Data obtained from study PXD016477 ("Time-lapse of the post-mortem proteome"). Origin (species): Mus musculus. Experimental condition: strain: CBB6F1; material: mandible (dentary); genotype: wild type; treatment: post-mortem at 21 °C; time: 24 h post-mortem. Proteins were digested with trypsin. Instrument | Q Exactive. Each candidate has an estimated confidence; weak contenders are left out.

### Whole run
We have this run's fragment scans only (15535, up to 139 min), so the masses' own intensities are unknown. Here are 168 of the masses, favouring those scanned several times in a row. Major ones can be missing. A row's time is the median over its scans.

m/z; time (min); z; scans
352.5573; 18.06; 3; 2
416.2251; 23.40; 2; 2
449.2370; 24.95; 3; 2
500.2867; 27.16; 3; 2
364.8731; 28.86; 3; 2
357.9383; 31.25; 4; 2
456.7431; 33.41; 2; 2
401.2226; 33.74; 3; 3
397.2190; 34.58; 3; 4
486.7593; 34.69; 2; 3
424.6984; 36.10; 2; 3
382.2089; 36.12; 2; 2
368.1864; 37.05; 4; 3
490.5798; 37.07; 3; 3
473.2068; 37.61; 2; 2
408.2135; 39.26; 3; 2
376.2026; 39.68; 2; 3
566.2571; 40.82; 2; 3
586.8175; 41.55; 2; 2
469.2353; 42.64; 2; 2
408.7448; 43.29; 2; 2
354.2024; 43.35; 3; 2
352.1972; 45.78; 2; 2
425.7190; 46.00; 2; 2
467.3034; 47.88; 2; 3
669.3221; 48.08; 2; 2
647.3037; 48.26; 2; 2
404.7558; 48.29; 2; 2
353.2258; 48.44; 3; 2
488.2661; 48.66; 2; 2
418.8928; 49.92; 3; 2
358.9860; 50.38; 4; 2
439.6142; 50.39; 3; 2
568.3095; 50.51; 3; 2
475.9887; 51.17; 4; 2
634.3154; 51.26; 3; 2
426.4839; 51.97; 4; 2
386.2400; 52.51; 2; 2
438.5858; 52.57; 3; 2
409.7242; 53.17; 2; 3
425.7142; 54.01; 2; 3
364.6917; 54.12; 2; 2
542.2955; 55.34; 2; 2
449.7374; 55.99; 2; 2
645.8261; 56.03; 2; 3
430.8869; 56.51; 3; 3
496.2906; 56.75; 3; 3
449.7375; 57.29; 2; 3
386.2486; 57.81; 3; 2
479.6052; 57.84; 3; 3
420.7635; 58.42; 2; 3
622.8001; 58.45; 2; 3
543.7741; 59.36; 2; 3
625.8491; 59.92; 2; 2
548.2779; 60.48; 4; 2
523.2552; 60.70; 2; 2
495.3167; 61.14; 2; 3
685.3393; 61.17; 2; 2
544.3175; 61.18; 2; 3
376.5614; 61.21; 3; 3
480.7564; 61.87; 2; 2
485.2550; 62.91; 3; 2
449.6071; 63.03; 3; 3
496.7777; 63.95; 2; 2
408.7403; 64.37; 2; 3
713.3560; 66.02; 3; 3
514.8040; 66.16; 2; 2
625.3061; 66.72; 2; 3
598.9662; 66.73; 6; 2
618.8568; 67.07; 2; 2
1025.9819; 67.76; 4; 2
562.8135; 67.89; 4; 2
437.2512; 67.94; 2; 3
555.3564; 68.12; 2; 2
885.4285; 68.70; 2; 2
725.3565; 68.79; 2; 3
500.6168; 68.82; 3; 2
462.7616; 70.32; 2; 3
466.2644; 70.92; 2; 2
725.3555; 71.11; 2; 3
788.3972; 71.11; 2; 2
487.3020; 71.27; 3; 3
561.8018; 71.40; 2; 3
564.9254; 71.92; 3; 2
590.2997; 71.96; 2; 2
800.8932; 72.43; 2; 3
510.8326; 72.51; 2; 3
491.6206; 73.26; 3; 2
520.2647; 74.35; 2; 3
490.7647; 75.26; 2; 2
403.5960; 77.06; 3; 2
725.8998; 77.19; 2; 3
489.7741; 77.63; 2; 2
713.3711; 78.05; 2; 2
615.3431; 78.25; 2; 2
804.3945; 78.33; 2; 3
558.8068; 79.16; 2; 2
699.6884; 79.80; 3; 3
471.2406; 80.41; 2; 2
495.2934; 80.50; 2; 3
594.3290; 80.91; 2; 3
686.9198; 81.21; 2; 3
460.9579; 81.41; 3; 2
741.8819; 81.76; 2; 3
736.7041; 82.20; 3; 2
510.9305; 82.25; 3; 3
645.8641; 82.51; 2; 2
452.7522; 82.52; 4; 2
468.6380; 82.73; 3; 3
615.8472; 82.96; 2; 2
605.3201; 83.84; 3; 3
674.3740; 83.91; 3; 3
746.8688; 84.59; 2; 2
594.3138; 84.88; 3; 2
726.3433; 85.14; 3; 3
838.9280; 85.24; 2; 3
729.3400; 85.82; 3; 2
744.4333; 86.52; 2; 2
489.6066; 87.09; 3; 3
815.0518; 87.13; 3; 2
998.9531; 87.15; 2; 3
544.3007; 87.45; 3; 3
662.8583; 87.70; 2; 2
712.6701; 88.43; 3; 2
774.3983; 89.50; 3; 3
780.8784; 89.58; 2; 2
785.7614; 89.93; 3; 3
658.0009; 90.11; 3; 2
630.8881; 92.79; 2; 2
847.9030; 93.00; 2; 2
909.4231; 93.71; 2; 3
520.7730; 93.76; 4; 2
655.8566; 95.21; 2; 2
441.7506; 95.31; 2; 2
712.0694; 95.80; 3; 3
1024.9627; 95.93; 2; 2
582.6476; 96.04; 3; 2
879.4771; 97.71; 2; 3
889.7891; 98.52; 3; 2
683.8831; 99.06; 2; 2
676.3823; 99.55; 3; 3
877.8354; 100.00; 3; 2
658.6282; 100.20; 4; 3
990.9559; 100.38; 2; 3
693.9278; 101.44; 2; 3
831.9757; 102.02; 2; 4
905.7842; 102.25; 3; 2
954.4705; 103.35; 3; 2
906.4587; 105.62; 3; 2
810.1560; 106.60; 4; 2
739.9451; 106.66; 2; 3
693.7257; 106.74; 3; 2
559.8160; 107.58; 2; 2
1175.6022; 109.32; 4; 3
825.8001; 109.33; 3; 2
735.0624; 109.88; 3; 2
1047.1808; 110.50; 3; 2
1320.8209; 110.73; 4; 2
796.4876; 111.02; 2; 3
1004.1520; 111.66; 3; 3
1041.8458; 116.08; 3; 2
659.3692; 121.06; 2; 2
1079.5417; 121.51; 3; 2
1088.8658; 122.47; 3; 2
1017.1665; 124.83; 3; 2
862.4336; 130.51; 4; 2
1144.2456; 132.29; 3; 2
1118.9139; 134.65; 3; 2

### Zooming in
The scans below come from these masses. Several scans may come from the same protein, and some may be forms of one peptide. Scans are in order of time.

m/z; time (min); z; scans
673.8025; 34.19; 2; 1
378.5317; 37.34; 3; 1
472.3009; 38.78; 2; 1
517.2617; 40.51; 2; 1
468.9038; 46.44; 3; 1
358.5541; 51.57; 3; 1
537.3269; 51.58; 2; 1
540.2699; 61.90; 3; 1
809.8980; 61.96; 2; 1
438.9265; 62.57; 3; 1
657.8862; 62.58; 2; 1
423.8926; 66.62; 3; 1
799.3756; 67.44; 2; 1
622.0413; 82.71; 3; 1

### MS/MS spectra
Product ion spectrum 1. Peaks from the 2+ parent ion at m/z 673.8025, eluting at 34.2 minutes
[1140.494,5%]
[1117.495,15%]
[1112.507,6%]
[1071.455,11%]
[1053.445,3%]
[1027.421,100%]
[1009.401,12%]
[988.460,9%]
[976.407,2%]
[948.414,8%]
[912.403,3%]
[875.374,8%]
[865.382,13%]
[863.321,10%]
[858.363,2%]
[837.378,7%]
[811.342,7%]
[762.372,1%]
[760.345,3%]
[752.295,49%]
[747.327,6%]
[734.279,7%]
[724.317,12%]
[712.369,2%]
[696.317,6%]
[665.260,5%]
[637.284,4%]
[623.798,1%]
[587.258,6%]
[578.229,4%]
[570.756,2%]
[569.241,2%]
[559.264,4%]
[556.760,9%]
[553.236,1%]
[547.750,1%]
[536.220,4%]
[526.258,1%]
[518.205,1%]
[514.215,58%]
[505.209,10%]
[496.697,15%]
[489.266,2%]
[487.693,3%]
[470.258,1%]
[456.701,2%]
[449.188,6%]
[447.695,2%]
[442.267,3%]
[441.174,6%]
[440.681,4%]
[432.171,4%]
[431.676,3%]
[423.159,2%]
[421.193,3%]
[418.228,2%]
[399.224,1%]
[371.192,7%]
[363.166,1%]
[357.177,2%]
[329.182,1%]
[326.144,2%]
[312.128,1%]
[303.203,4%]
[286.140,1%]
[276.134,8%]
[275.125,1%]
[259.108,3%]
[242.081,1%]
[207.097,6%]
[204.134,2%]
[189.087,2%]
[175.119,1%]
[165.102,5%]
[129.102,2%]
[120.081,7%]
Candidate sequences:
1. FQSSHHSTDITS, 0.99
Fragment ions:
120.081,F immonium
189.087,y2-H2O
207.097,y2
259.108,b2-NH3
275.125,int(HH)
276.134,b2
312.128,int(SSH)
326.144,int(HST)
363.166,b3
441.174,int(HSTD)
447.695,b8-H2O++
449.188,int(SSHH)
456.701,b8++
505.209,b9-H2O++
514.215,b9++
559.264,a5
569.241,b5-H2O
570.756,b10++
587.258,b5
696.317,a6
724.317,b6
760.345,y7
811.342,b7
912.403,b8
1027.421,b9

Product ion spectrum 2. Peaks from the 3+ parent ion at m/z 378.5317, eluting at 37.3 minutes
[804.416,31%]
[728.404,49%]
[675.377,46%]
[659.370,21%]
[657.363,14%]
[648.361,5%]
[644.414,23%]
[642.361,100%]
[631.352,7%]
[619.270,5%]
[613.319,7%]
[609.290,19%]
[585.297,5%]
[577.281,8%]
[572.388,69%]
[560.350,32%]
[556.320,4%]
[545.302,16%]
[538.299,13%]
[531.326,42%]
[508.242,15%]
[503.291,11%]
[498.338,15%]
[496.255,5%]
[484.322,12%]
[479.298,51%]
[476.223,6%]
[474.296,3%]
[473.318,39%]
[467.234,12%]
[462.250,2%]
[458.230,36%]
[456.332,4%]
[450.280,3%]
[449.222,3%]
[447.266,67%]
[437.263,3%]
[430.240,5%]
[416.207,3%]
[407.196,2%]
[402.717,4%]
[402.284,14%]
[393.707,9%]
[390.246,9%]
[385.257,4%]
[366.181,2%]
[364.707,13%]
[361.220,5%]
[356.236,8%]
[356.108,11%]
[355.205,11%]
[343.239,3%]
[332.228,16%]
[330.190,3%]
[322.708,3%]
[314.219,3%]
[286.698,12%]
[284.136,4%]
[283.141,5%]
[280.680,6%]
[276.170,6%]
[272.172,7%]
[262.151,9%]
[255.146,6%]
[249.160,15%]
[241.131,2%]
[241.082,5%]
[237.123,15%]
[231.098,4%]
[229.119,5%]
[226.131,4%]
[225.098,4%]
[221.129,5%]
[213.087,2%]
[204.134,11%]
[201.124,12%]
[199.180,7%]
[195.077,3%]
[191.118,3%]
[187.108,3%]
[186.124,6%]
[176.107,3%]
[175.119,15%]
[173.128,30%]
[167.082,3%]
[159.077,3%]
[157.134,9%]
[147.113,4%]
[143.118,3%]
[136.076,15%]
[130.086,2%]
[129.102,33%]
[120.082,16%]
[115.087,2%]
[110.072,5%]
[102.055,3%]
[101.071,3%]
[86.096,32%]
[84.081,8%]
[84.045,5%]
Candidate sequences:
1. TVEEDLGKSR, 0.99
Fragment ions:
84.045,E-H2O immonium
84.081,K-NH3 immonium
86.096,L/I immonium
102.055,E immonium
173.128,a2
175.119,y1
201.124,b2
262.151,y2
280.680,y5++
390.246,y3
393.707,y7-H2O++
402.717,y7++
430.240,y4-NH3
447.266,y4
458.230,y8-H2O++
467.234,y8++
560.350,y5
657.363,y6-H2O
675.377,y6
804.416,y7

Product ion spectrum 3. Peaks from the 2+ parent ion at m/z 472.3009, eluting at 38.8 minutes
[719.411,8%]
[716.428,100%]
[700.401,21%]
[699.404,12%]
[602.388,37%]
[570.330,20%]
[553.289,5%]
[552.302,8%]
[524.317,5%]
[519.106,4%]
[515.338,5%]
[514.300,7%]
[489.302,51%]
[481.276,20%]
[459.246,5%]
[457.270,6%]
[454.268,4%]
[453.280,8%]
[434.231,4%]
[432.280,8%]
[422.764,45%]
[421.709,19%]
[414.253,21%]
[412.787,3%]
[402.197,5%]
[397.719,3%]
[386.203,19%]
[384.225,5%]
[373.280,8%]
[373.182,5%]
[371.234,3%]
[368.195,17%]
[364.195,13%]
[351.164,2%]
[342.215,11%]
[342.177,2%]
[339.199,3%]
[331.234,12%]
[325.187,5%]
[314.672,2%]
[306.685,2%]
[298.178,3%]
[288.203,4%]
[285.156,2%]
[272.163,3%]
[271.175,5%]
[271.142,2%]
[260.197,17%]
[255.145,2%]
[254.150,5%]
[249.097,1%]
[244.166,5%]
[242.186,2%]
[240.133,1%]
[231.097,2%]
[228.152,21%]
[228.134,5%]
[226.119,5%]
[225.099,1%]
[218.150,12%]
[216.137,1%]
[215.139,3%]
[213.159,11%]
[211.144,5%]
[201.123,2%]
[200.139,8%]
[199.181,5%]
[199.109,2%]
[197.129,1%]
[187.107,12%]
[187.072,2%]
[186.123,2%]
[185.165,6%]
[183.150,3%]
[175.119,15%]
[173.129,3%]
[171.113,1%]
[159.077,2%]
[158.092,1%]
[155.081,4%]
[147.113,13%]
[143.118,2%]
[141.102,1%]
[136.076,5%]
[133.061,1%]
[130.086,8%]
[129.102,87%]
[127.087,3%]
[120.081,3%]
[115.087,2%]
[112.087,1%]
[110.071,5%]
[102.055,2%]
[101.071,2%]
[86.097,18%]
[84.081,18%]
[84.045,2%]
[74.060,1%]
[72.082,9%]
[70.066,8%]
Candidate sequences:
1. VKNLGTIAK, 0.99
Fragment ions:
72.082,V immonium
74.060,T immonium
84.081,K-NH3 immonium
86.097,L/I immonium
129.102,y1-H2O
130.086,y1-NH3
143.118,int(LG-CO)
147.113,y1
159.077,int(GT)
171.113,int(LG)
197.129,int(TI-H2O)
200.139,y2-H2O
201.123,y2-NH3
211.144,b2-NH3
215.139,int(TI)
218.150,y2
228.134,int(NL)
228.152,b4++
285.156,int(NLG)
298.178,b6-H2O++
325.187,b3-NH3
331.234,y3
342.215,b3
386.203,int(NLGT)
414.253,y8-NH3++
422.764,y8++
432.280,y4
489.302,y5
602.388,y6
699.404,y7-NH3
716.428,y7

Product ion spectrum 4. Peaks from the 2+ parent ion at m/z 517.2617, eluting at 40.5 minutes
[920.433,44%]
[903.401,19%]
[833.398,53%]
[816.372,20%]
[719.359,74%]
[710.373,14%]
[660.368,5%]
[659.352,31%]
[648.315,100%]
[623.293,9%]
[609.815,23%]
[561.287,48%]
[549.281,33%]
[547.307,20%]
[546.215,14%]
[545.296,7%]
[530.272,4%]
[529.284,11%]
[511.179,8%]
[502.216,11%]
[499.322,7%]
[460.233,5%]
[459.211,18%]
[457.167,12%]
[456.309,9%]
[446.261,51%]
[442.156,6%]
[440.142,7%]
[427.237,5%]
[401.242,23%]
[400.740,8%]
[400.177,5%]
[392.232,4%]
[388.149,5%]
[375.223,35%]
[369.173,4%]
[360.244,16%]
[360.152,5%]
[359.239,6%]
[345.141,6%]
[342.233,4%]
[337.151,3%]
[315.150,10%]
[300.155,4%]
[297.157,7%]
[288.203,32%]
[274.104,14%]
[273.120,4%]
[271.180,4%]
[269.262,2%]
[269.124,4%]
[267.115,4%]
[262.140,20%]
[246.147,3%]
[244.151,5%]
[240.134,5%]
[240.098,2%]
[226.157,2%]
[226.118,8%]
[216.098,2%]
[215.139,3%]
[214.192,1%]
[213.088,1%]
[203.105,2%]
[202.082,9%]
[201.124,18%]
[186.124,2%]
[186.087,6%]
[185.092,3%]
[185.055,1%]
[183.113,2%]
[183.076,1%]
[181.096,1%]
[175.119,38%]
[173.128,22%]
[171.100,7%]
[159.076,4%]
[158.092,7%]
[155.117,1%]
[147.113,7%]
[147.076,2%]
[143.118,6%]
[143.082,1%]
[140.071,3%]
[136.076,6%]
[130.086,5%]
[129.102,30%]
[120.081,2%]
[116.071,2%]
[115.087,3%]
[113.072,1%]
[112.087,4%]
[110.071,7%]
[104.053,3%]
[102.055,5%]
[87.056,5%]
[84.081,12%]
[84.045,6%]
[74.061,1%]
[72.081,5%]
Candidate sequences:
1. ISNASDALDK, 0.99
Fragment ions:
84.081,K-NH3 immonium
87.056,N immonium
129.102,y1-H2O
130.086,y1-NH3
147.113,y1
158.092,int(NA-CO)
159.076,int(AS)
173.128,a2
183.113,b2-H2O
186.087,int(NA)
201.124,b2
202.082,int(SN)
262.140,y2
273.120,int(SNA)
274.104,int(ASD)
297.157,b3-H2O
300.155,int(DAL)
345.141,int(ASDA)
360.152,int(SNAS)
369.173,b4-NH3
375.223,y3
388.149,int(NASD)
446.261,y4
561.287,y5
648.315,y6
719.359,y7
816.372,y8-NH3
833.398,y8
903.401,y9-NH3
920.433,y9

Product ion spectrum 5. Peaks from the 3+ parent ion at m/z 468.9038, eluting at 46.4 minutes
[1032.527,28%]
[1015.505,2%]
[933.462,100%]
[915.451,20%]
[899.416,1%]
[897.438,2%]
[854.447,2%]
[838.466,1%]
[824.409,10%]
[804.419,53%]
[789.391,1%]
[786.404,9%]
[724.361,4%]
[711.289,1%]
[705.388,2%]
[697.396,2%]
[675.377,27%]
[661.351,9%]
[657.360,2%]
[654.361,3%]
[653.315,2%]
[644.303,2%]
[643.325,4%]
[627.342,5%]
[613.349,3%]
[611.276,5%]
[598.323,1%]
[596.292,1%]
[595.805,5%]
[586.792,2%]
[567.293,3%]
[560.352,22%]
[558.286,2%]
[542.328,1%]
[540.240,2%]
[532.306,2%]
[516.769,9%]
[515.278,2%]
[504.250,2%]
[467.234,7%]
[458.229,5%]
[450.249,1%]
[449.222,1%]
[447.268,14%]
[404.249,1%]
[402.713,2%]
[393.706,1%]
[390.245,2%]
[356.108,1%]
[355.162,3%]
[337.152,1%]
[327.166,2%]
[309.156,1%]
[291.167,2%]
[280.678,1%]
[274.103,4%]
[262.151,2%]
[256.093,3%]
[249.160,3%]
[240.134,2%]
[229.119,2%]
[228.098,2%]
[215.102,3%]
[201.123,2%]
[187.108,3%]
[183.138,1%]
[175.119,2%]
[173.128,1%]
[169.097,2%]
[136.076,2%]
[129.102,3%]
Against scan 2, this peptide measures about 271.12 Da heavier. Recurring here: that scan's y3, y4, y5, y5++, y6, y7, y7++ and y8++.
Candidate sequences:
1. VDGTVEEDLGKSR, 0.99
Fragment ions:
173.128,int(TV-CO)
175.119,y1
187.108,a2
201.123,int(TV)
215.102,b2
229.119,int(VE)
256.093,int(DGT-H2O)
262.151,y2
274.103,int(DGT)
280.678,y5++
355.162,b4-H2O
390.245,y3
393.706,y7-H2O++
402.713,y7++
447.268,y4
458.229,y8-H2O++
467.234,y8++
516.769,y9++
558.286,y10-H2O++
560.352,y5
567.293,y10++
586.792,y11-H2O++
595.805,y11++
653.315,y12++
675.377,y6
786.404,y7-H2O
804.419,y7
915.451,y8-H2O
933.462,y8
1015.505,y9-NH3
1032.527,y9

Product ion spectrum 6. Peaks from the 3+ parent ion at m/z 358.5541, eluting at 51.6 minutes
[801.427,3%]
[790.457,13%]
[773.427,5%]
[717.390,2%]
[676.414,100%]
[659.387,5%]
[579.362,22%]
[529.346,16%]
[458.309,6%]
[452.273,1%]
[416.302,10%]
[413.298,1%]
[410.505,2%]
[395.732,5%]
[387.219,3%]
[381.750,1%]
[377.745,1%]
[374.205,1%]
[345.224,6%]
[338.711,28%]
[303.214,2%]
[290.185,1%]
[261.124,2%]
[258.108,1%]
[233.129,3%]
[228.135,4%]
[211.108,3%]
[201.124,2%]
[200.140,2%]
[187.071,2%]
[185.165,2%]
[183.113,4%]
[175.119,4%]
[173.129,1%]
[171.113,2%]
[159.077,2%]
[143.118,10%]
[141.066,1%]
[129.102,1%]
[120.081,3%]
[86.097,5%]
Candidate sequences:
1. GLLGGPRLYK, 0.90
Fragment ions:
86.097,L/I immonium
129.102,y1-H2O
143.118,a2
171.113,b2
228.135,int(LGG)
290.185,y4++
338.711,y5++
387.219,y7-NH3++
395.732,y7++
452.273,y8++
579.362,y4
659.387,y5-NH3
676.414,y5
773.427,y7-NH3
790.457,y7

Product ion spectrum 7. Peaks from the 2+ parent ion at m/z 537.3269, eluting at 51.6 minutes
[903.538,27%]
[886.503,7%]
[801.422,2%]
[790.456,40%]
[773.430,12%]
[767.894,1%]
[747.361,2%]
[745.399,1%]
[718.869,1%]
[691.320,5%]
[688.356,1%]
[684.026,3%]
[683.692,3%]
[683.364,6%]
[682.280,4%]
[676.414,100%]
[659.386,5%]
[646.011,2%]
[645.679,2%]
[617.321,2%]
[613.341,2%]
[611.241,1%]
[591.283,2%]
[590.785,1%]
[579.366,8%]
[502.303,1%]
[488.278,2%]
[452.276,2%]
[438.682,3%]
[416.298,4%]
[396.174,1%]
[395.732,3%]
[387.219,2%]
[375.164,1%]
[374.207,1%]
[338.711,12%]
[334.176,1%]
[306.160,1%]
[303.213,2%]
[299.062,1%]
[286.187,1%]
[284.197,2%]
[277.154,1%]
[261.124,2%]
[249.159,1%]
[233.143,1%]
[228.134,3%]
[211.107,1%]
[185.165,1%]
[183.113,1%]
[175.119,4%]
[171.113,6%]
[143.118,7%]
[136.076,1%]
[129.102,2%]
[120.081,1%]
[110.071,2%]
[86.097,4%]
The same neutral mass as scan 6, at another charge and at about the same time. Shared peaks include that scan's b2, y4, y5, y5++, y7, y7++ and y8++.
Candidate sequences:
1. GLLGGPRLYK, 0.90
Fragment ions:
86.097,L/I immonium
129.102,y1-H2O
136.076,Y immonium
143.118,a2
171.113,b2
228.134,int(LGG)
249.159,int(LY-CO)
277.154,int(LY)
284.197,b3
338.711,y5++
387.219,y7-NH3++
395.732,y7++
452.276,y8++
579.366,y4
659.386,y5-NH3
676.414,y5
773.430,y7-NH3
790.456,y7
903.538,y8

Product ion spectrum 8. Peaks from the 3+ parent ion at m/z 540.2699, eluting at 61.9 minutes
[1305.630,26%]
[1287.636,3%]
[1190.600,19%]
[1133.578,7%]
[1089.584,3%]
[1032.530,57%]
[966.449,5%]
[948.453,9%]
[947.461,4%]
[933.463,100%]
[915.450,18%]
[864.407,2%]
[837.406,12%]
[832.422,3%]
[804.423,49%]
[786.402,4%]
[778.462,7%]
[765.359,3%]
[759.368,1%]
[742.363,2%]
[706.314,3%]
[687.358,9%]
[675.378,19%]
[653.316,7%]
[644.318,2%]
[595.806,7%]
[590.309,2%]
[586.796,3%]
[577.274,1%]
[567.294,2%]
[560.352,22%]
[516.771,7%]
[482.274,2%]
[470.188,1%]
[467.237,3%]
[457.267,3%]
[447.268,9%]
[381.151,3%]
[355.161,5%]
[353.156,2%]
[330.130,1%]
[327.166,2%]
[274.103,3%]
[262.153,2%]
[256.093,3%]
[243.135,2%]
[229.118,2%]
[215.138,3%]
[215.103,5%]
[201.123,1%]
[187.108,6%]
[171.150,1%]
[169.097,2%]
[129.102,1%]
Against scan 5, the neutral mass is about 214.10 Da heavier. The peaks in common include scan 5's y7, y8, y8++, y9, y9++, y10++, y11++ and y12++.
Candidate sequences:
1. VDVDGTVEEDLGKSR, 0.99
Fragment ions:
187.108,a2
201.123,int(TV)
215.103,b2
229.118,int(VE)
256.093,int(DGT-H2O)
262.153,y2
274.103,int(DGT)
330.130,int(DVD)
447.268,y4
467.237,y8++
516.771,y9++
560.352,y5
567.294,y10++
586.796,y11-H2O++
595.806,y11++
644.318,y12-H2O++
653.316,y12++
675.378,y6
804.423,y7
915.450,y8-H2O
933.463,y8
1032.530,y9
1133.578,y10
1190.600,y11
1305.630,y12

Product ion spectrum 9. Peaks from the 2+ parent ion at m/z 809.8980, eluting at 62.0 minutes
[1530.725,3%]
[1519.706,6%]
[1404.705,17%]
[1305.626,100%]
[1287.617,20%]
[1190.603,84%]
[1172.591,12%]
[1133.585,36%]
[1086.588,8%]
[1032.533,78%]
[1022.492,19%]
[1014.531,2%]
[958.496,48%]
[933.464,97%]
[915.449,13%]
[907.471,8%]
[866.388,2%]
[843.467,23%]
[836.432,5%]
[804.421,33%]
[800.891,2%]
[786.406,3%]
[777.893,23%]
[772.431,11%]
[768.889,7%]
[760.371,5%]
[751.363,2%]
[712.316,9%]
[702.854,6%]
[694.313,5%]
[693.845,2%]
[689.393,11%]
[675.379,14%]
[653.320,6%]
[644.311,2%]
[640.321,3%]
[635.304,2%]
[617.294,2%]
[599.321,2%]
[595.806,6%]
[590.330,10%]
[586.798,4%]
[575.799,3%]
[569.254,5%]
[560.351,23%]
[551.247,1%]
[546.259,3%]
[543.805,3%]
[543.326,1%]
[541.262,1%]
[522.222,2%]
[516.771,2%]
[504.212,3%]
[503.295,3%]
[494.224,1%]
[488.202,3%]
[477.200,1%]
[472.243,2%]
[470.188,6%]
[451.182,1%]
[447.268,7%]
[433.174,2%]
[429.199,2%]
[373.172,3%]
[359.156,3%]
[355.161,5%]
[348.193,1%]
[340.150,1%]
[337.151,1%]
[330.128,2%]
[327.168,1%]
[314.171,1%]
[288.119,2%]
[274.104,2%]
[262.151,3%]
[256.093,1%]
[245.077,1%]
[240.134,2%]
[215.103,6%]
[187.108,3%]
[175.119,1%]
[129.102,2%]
Same neutral mass as scan 8, at another charge and at about the same time. The peaks in common include that scan's y8, y9, y9++, y10, y11, y11++, y12 and y12++.
Candidate sequences:
1. VDVDGTVEEDLGKSR, 0.99
Fragment ions:
175.119,y1
187.108,a2
215.103,b2
245.077,int(ED)
256.093,int(DGT-H2O)
262.151,y2
274.104,int(DGT)
314.171,b3
330.128,int(DVD)
373.172,int(VDGT)
429.199,b4
447.268,y4
516.771,y9++
543.326,y5-NH3
560.351,y5
569.254,b6-H2O
586.798,y11-H2O++
595.806,y11++
644.311,y12-H2O++
653.320,y12++
675.379,y6
693.845,y13-H2O++
702.854,y13++
751.363,y14-H2O++
760.371,y14++
786.406,y7-H2O
800.891,prec-H2O++
804.421,y7
915.449,y8-H2O
933.464,y8
1014.531,y9-H2O
1032.533,y9
1133.585,y10
1172.591,y11-H2O
1190.603,y11
1287.617,y12-H2O
1305.626,y12
1404.705,y13

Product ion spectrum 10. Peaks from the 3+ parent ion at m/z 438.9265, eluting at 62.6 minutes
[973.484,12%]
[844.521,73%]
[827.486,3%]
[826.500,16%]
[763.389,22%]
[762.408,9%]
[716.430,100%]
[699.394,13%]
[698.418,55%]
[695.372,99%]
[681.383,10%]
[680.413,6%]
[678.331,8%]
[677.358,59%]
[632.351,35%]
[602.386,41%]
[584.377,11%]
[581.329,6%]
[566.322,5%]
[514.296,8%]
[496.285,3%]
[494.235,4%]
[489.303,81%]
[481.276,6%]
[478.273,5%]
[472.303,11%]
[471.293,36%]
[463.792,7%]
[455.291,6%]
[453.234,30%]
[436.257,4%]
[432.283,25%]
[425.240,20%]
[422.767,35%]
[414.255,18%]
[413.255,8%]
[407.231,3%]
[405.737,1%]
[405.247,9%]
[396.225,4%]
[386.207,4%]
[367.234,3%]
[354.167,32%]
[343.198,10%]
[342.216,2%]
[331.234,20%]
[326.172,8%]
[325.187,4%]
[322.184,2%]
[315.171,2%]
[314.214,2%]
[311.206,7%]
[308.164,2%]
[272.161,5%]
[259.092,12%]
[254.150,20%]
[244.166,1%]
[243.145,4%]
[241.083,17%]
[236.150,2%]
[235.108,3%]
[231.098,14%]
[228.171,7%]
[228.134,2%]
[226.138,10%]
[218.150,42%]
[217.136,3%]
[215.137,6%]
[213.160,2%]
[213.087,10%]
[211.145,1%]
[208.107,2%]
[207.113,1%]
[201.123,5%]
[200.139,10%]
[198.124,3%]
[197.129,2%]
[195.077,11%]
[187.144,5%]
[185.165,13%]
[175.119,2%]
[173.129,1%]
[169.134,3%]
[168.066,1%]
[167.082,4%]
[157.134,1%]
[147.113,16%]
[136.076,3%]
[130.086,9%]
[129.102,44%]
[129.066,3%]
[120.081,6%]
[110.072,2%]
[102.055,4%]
Compared with scan 3, this peptide measures about 371.17 Da heavier. The peaks in common include scan 3's y1, y2, y3, y4, y5, y6, y7 and y8++.
Candidate sequences:
1. EELVKNLGTIAK, 0.99
Fragment ions:
102.055,a1
129.102,y1-H2O
130.086,y1-NH3
147.113,y1
185.165,int(LV-CO)
200.139,y2-H2O
201.123,y2-NH3
213.160,int(LV)
218.150,y2
228.134,int(NL)
228.171,int(VK)
231.098,a2
236.150,y5-H2O++
241.083,b2-H2O
243.145,int(KN)
254.150,int(LGT-H2O)
259.092,b2
272.161,int(LGT)
331.234,y3
342.216,int(VKN)
343.198,int(GTIA)
354.167,b3-H2O
386.207,int(NLGT)
414.255,y8-NH3++
422.767,y8++
432.283,y4
453.234,b4-H2O
463.792,y9-NH3++
471.293,y5-H2O
472.303,y9++
489.303,y5
581.329,b5-H2O
584.377,y6-H2O
602.386,y6
695.372,b6-H2O
698.418,y7-H2O
716.430,y7
844.521,y8

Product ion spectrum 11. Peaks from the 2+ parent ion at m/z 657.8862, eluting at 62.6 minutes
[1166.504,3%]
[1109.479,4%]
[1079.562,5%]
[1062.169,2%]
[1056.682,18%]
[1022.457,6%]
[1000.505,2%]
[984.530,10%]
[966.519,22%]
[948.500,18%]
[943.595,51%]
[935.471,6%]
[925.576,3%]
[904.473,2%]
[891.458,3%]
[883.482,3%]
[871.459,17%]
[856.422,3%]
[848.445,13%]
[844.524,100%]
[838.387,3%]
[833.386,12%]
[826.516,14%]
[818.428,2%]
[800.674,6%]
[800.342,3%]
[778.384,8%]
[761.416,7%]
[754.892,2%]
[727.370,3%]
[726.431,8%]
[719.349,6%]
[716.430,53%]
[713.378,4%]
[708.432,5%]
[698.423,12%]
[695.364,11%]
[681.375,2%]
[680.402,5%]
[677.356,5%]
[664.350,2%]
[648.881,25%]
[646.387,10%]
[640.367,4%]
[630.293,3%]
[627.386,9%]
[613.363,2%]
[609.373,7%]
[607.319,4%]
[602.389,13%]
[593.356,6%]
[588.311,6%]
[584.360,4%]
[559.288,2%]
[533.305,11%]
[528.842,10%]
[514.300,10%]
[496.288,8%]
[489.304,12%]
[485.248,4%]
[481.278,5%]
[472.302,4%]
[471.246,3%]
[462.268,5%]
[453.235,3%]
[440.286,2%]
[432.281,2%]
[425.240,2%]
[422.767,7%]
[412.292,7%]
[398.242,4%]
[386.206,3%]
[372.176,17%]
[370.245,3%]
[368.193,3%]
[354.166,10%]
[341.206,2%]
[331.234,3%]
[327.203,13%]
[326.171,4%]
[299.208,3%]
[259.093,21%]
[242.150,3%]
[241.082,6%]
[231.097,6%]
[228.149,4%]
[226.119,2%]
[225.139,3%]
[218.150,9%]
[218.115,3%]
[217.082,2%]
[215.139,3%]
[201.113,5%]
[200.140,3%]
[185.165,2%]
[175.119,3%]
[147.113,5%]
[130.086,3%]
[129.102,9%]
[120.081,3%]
Same neutral mass as scan 10, in a different charge state and at about the same time. Recurring here: that scan's y3, y4, y5, y6, y7, y8, y8++ and y9++.
Candidate sequences:
1. EELVKNLGTIAK, 0.99
Fragment ions:
129.102,y1-H2O
130.086,y1-NH3
147.113,y1
200.140,y2-H2O
215.139,int(TI)
218.150,y2
231.097,a2
241.082,b2-H2O
259.093,b2
331.234,y3
354.166,b3-H2O
372.176,b3
386.206,int(NLGT)
422.767,y8++
432.281,y4
453.235,b4-H2O
471.246,b4
472.302,y9++
489.304,y5
528.842,y10++
584.360,y11-H2O++
602.389,y6
648.881,prec-H2O++
698.423,y7-H2O
713.378,b6
716.430,y7
826.516,y8-H2O
844.524,y8
883.482,b8
925.576,y9-H2O
943.595,y9
966.519,b9-H2O
984.530,b9
1056.682,y10

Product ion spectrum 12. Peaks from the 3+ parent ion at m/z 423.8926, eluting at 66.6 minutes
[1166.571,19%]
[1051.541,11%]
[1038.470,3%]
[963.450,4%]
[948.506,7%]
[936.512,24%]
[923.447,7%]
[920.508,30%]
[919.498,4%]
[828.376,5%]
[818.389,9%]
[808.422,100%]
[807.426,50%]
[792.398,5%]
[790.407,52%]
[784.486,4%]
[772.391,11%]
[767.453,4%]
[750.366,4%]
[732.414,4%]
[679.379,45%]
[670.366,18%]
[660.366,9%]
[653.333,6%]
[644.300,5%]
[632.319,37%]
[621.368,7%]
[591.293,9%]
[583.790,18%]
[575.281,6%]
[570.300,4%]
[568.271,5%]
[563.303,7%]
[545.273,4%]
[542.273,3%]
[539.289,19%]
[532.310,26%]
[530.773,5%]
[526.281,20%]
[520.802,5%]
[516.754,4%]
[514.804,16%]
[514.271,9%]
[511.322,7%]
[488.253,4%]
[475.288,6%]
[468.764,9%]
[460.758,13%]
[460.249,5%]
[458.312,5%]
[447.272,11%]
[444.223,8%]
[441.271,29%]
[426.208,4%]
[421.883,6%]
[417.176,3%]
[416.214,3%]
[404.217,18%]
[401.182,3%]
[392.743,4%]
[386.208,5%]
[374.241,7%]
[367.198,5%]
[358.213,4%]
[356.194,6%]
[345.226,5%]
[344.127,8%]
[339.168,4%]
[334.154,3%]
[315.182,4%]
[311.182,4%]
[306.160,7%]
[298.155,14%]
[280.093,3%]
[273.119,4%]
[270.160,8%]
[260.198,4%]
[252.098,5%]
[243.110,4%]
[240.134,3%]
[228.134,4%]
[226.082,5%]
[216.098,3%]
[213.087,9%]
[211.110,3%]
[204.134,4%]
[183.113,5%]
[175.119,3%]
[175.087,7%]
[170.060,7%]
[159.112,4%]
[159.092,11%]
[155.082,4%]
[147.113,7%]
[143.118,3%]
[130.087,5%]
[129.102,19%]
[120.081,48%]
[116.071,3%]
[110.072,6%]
Candidate sequences:
1. FWKEFGTNIK, 0.99
Fragment ions:
120.081,F immonium
129.102,y1-H2O
130.087,y1-NH3
147.113,y1
159.092,W immonium
260.198,y2
273.119,int(GTN)
306.160,a2
334.154,b2
374.241,y3
444.223,int(WKE)
460.249,y8-NH3++
468.764,y8++
475.288,y4
532.310,y5
591.293,b4
679.379,y6
790.407,y7-H2O
808.422,y7
919.498,y8-NH3
936.512,y8

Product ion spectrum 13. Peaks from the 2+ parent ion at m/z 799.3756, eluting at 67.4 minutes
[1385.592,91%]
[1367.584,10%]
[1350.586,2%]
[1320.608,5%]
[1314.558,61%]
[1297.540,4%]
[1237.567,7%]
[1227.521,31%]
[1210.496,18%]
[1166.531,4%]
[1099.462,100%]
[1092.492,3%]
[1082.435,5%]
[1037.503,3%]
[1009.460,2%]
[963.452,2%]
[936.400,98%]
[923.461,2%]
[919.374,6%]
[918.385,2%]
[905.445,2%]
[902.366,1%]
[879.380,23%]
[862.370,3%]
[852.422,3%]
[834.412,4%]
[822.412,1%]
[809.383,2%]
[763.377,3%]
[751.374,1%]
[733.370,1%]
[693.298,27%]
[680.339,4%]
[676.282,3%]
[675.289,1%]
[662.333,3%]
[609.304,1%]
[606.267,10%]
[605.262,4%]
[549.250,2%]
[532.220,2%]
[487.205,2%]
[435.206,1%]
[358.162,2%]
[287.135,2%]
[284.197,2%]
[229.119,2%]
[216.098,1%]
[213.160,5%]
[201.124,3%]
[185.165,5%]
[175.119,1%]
Candidate sequences:
1. LVASQYGWSGNMER, 0.99
Fragment ions:
175.119,y1
185.165,a2
213.160,b2
216.098,int(SQ)
284.197,b3
287.135,y2-NH3
435.206,y3
532.220,y4-NH3
549.250,y4
605.262,y10-H2O++
606.267,y5
675.289,y6-H2O
693.298,y6
879.380,y7
905.445,b8
918.385,y8-H2O
919.374,y8-NH3
936.400,y8
1082.435,y9-NH3
1099.462,y9
1210.496,y10-NH3
1227.521,y10
1314.558,y11
1367.584,y12-H2O
1385.592,y12

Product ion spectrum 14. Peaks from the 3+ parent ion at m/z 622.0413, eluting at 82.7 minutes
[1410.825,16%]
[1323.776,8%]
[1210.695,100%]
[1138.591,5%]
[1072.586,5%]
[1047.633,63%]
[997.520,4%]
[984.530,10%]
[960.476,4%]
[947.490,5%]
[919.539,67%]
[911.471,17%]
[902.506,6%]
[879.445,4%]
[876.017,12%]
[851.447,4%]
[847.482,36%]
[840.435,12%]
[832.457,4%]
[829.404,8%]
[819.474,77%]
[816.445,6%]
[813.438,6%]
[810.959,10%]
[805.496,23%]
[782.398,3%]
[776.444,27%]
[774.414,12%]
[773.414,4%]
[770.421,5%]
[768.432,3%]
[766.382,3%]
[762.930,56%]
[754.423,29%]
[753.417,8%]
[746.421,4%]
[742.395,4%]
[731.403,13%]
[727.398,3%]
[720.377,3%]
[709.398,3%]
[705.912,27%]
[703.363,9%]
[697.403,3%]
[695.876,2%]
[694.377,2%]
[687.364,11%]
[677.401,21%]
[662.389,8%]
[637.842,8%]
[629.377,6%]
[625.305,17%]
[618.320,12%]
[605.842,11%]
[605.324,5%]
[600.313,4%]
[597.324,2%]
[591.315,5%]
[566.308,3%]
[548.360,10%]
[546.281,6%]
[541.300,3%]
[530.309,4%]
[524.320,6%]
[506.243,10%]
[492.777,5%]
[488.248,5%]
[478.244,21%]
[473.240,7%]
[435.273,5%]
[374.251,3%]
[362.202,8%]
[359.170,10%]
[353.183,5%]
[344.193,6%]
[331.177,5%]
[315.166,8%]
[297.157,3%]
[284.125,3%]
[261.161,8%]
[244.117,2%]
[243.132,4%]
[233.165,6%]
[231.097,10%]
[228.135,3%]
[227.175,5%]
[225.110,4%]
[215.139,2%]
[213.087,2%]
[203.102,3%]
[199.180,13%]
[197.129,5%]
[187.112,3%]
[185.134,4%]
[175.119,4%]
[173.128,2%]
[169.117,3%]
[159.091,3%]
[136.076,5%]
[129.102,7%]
Candidate sequences:
1. LIINSLYKNKEIFLR, 0.99
Fragment ions:
136.076,Y immonium
175.119,y1
199.180,a2
215.139,int(EI-CO)
227.175,b2
228.135,int(IN)
233.165,int(IF-CO)
243.132,int(EI)
261.161,int(IF)
297.157,int(INS-H2O)
315.166,int(INS)
435.273,y3
524.320,y8++
530.309,b9++
548.360,y4
662.389,y10++
677.401,y5
697.403,y11-NH3++
705.912,y11++
754.423,y12-NH3++
762.930,y12++
805.496,y6
810.959,y13-NH3++
819.474,y13++
876.017,y14++
902.506,y7-NH3
919.539,y7
1047.633,y8
1210.695,y9
1323.776,y10
1410.825,y11

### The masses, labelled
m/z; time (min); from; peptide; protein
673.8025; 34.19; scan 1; FQSSHHSTDITS; Hsp90b1
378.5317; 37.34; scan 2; TVEEDLGKSR; Hsp90b1
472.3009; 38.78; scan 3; VKNLGTIAK; Hsp90b1
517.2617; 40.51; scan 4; ISNASDALDK; Hsp90b1 (or a close relative)
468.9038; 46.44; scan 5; VDGTVEEDLGKSR; Hsp90b1
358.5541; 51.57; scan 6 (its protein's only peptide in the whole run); GLLGGPRLYK; Camsap3 (rests on one peptide)
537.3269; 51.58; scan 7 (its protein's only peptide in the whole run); GLLGGPRLYK; Camsap3 (rests on one peptide)
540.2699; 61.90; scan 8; VDVDGTVEEDLGKSR; Hsp90b1
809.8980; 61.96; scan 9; VDVDGTVEEDLGKSR; Hsp90b1
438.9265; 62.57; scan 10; EELVKNLGTIAK; Hsp90b1
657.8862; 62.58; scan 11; EELVKNLGTIAK; Hsp90b1
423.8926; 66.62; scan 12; FWKEFGTNIK; Hsp90b1
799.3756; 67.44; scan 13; LVASQYGWSGNMER; Hsp90b1
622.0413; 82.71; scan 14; LIINSLYKNKEIFLR; Hsp90b1

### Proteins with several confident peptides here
- Scans 1, 2, 3, 4, 5, 8, 9, 10, 11, 12, 13 and 14: 10 peptides of Endoplasmin (Hsp90b1, P08113). These scans cover residues 25-39, 88-102, 105-114, 157-168, 484-493, 512-523 and 647-660 of its 802 residues. 1 of the peptides could also come from a close relative.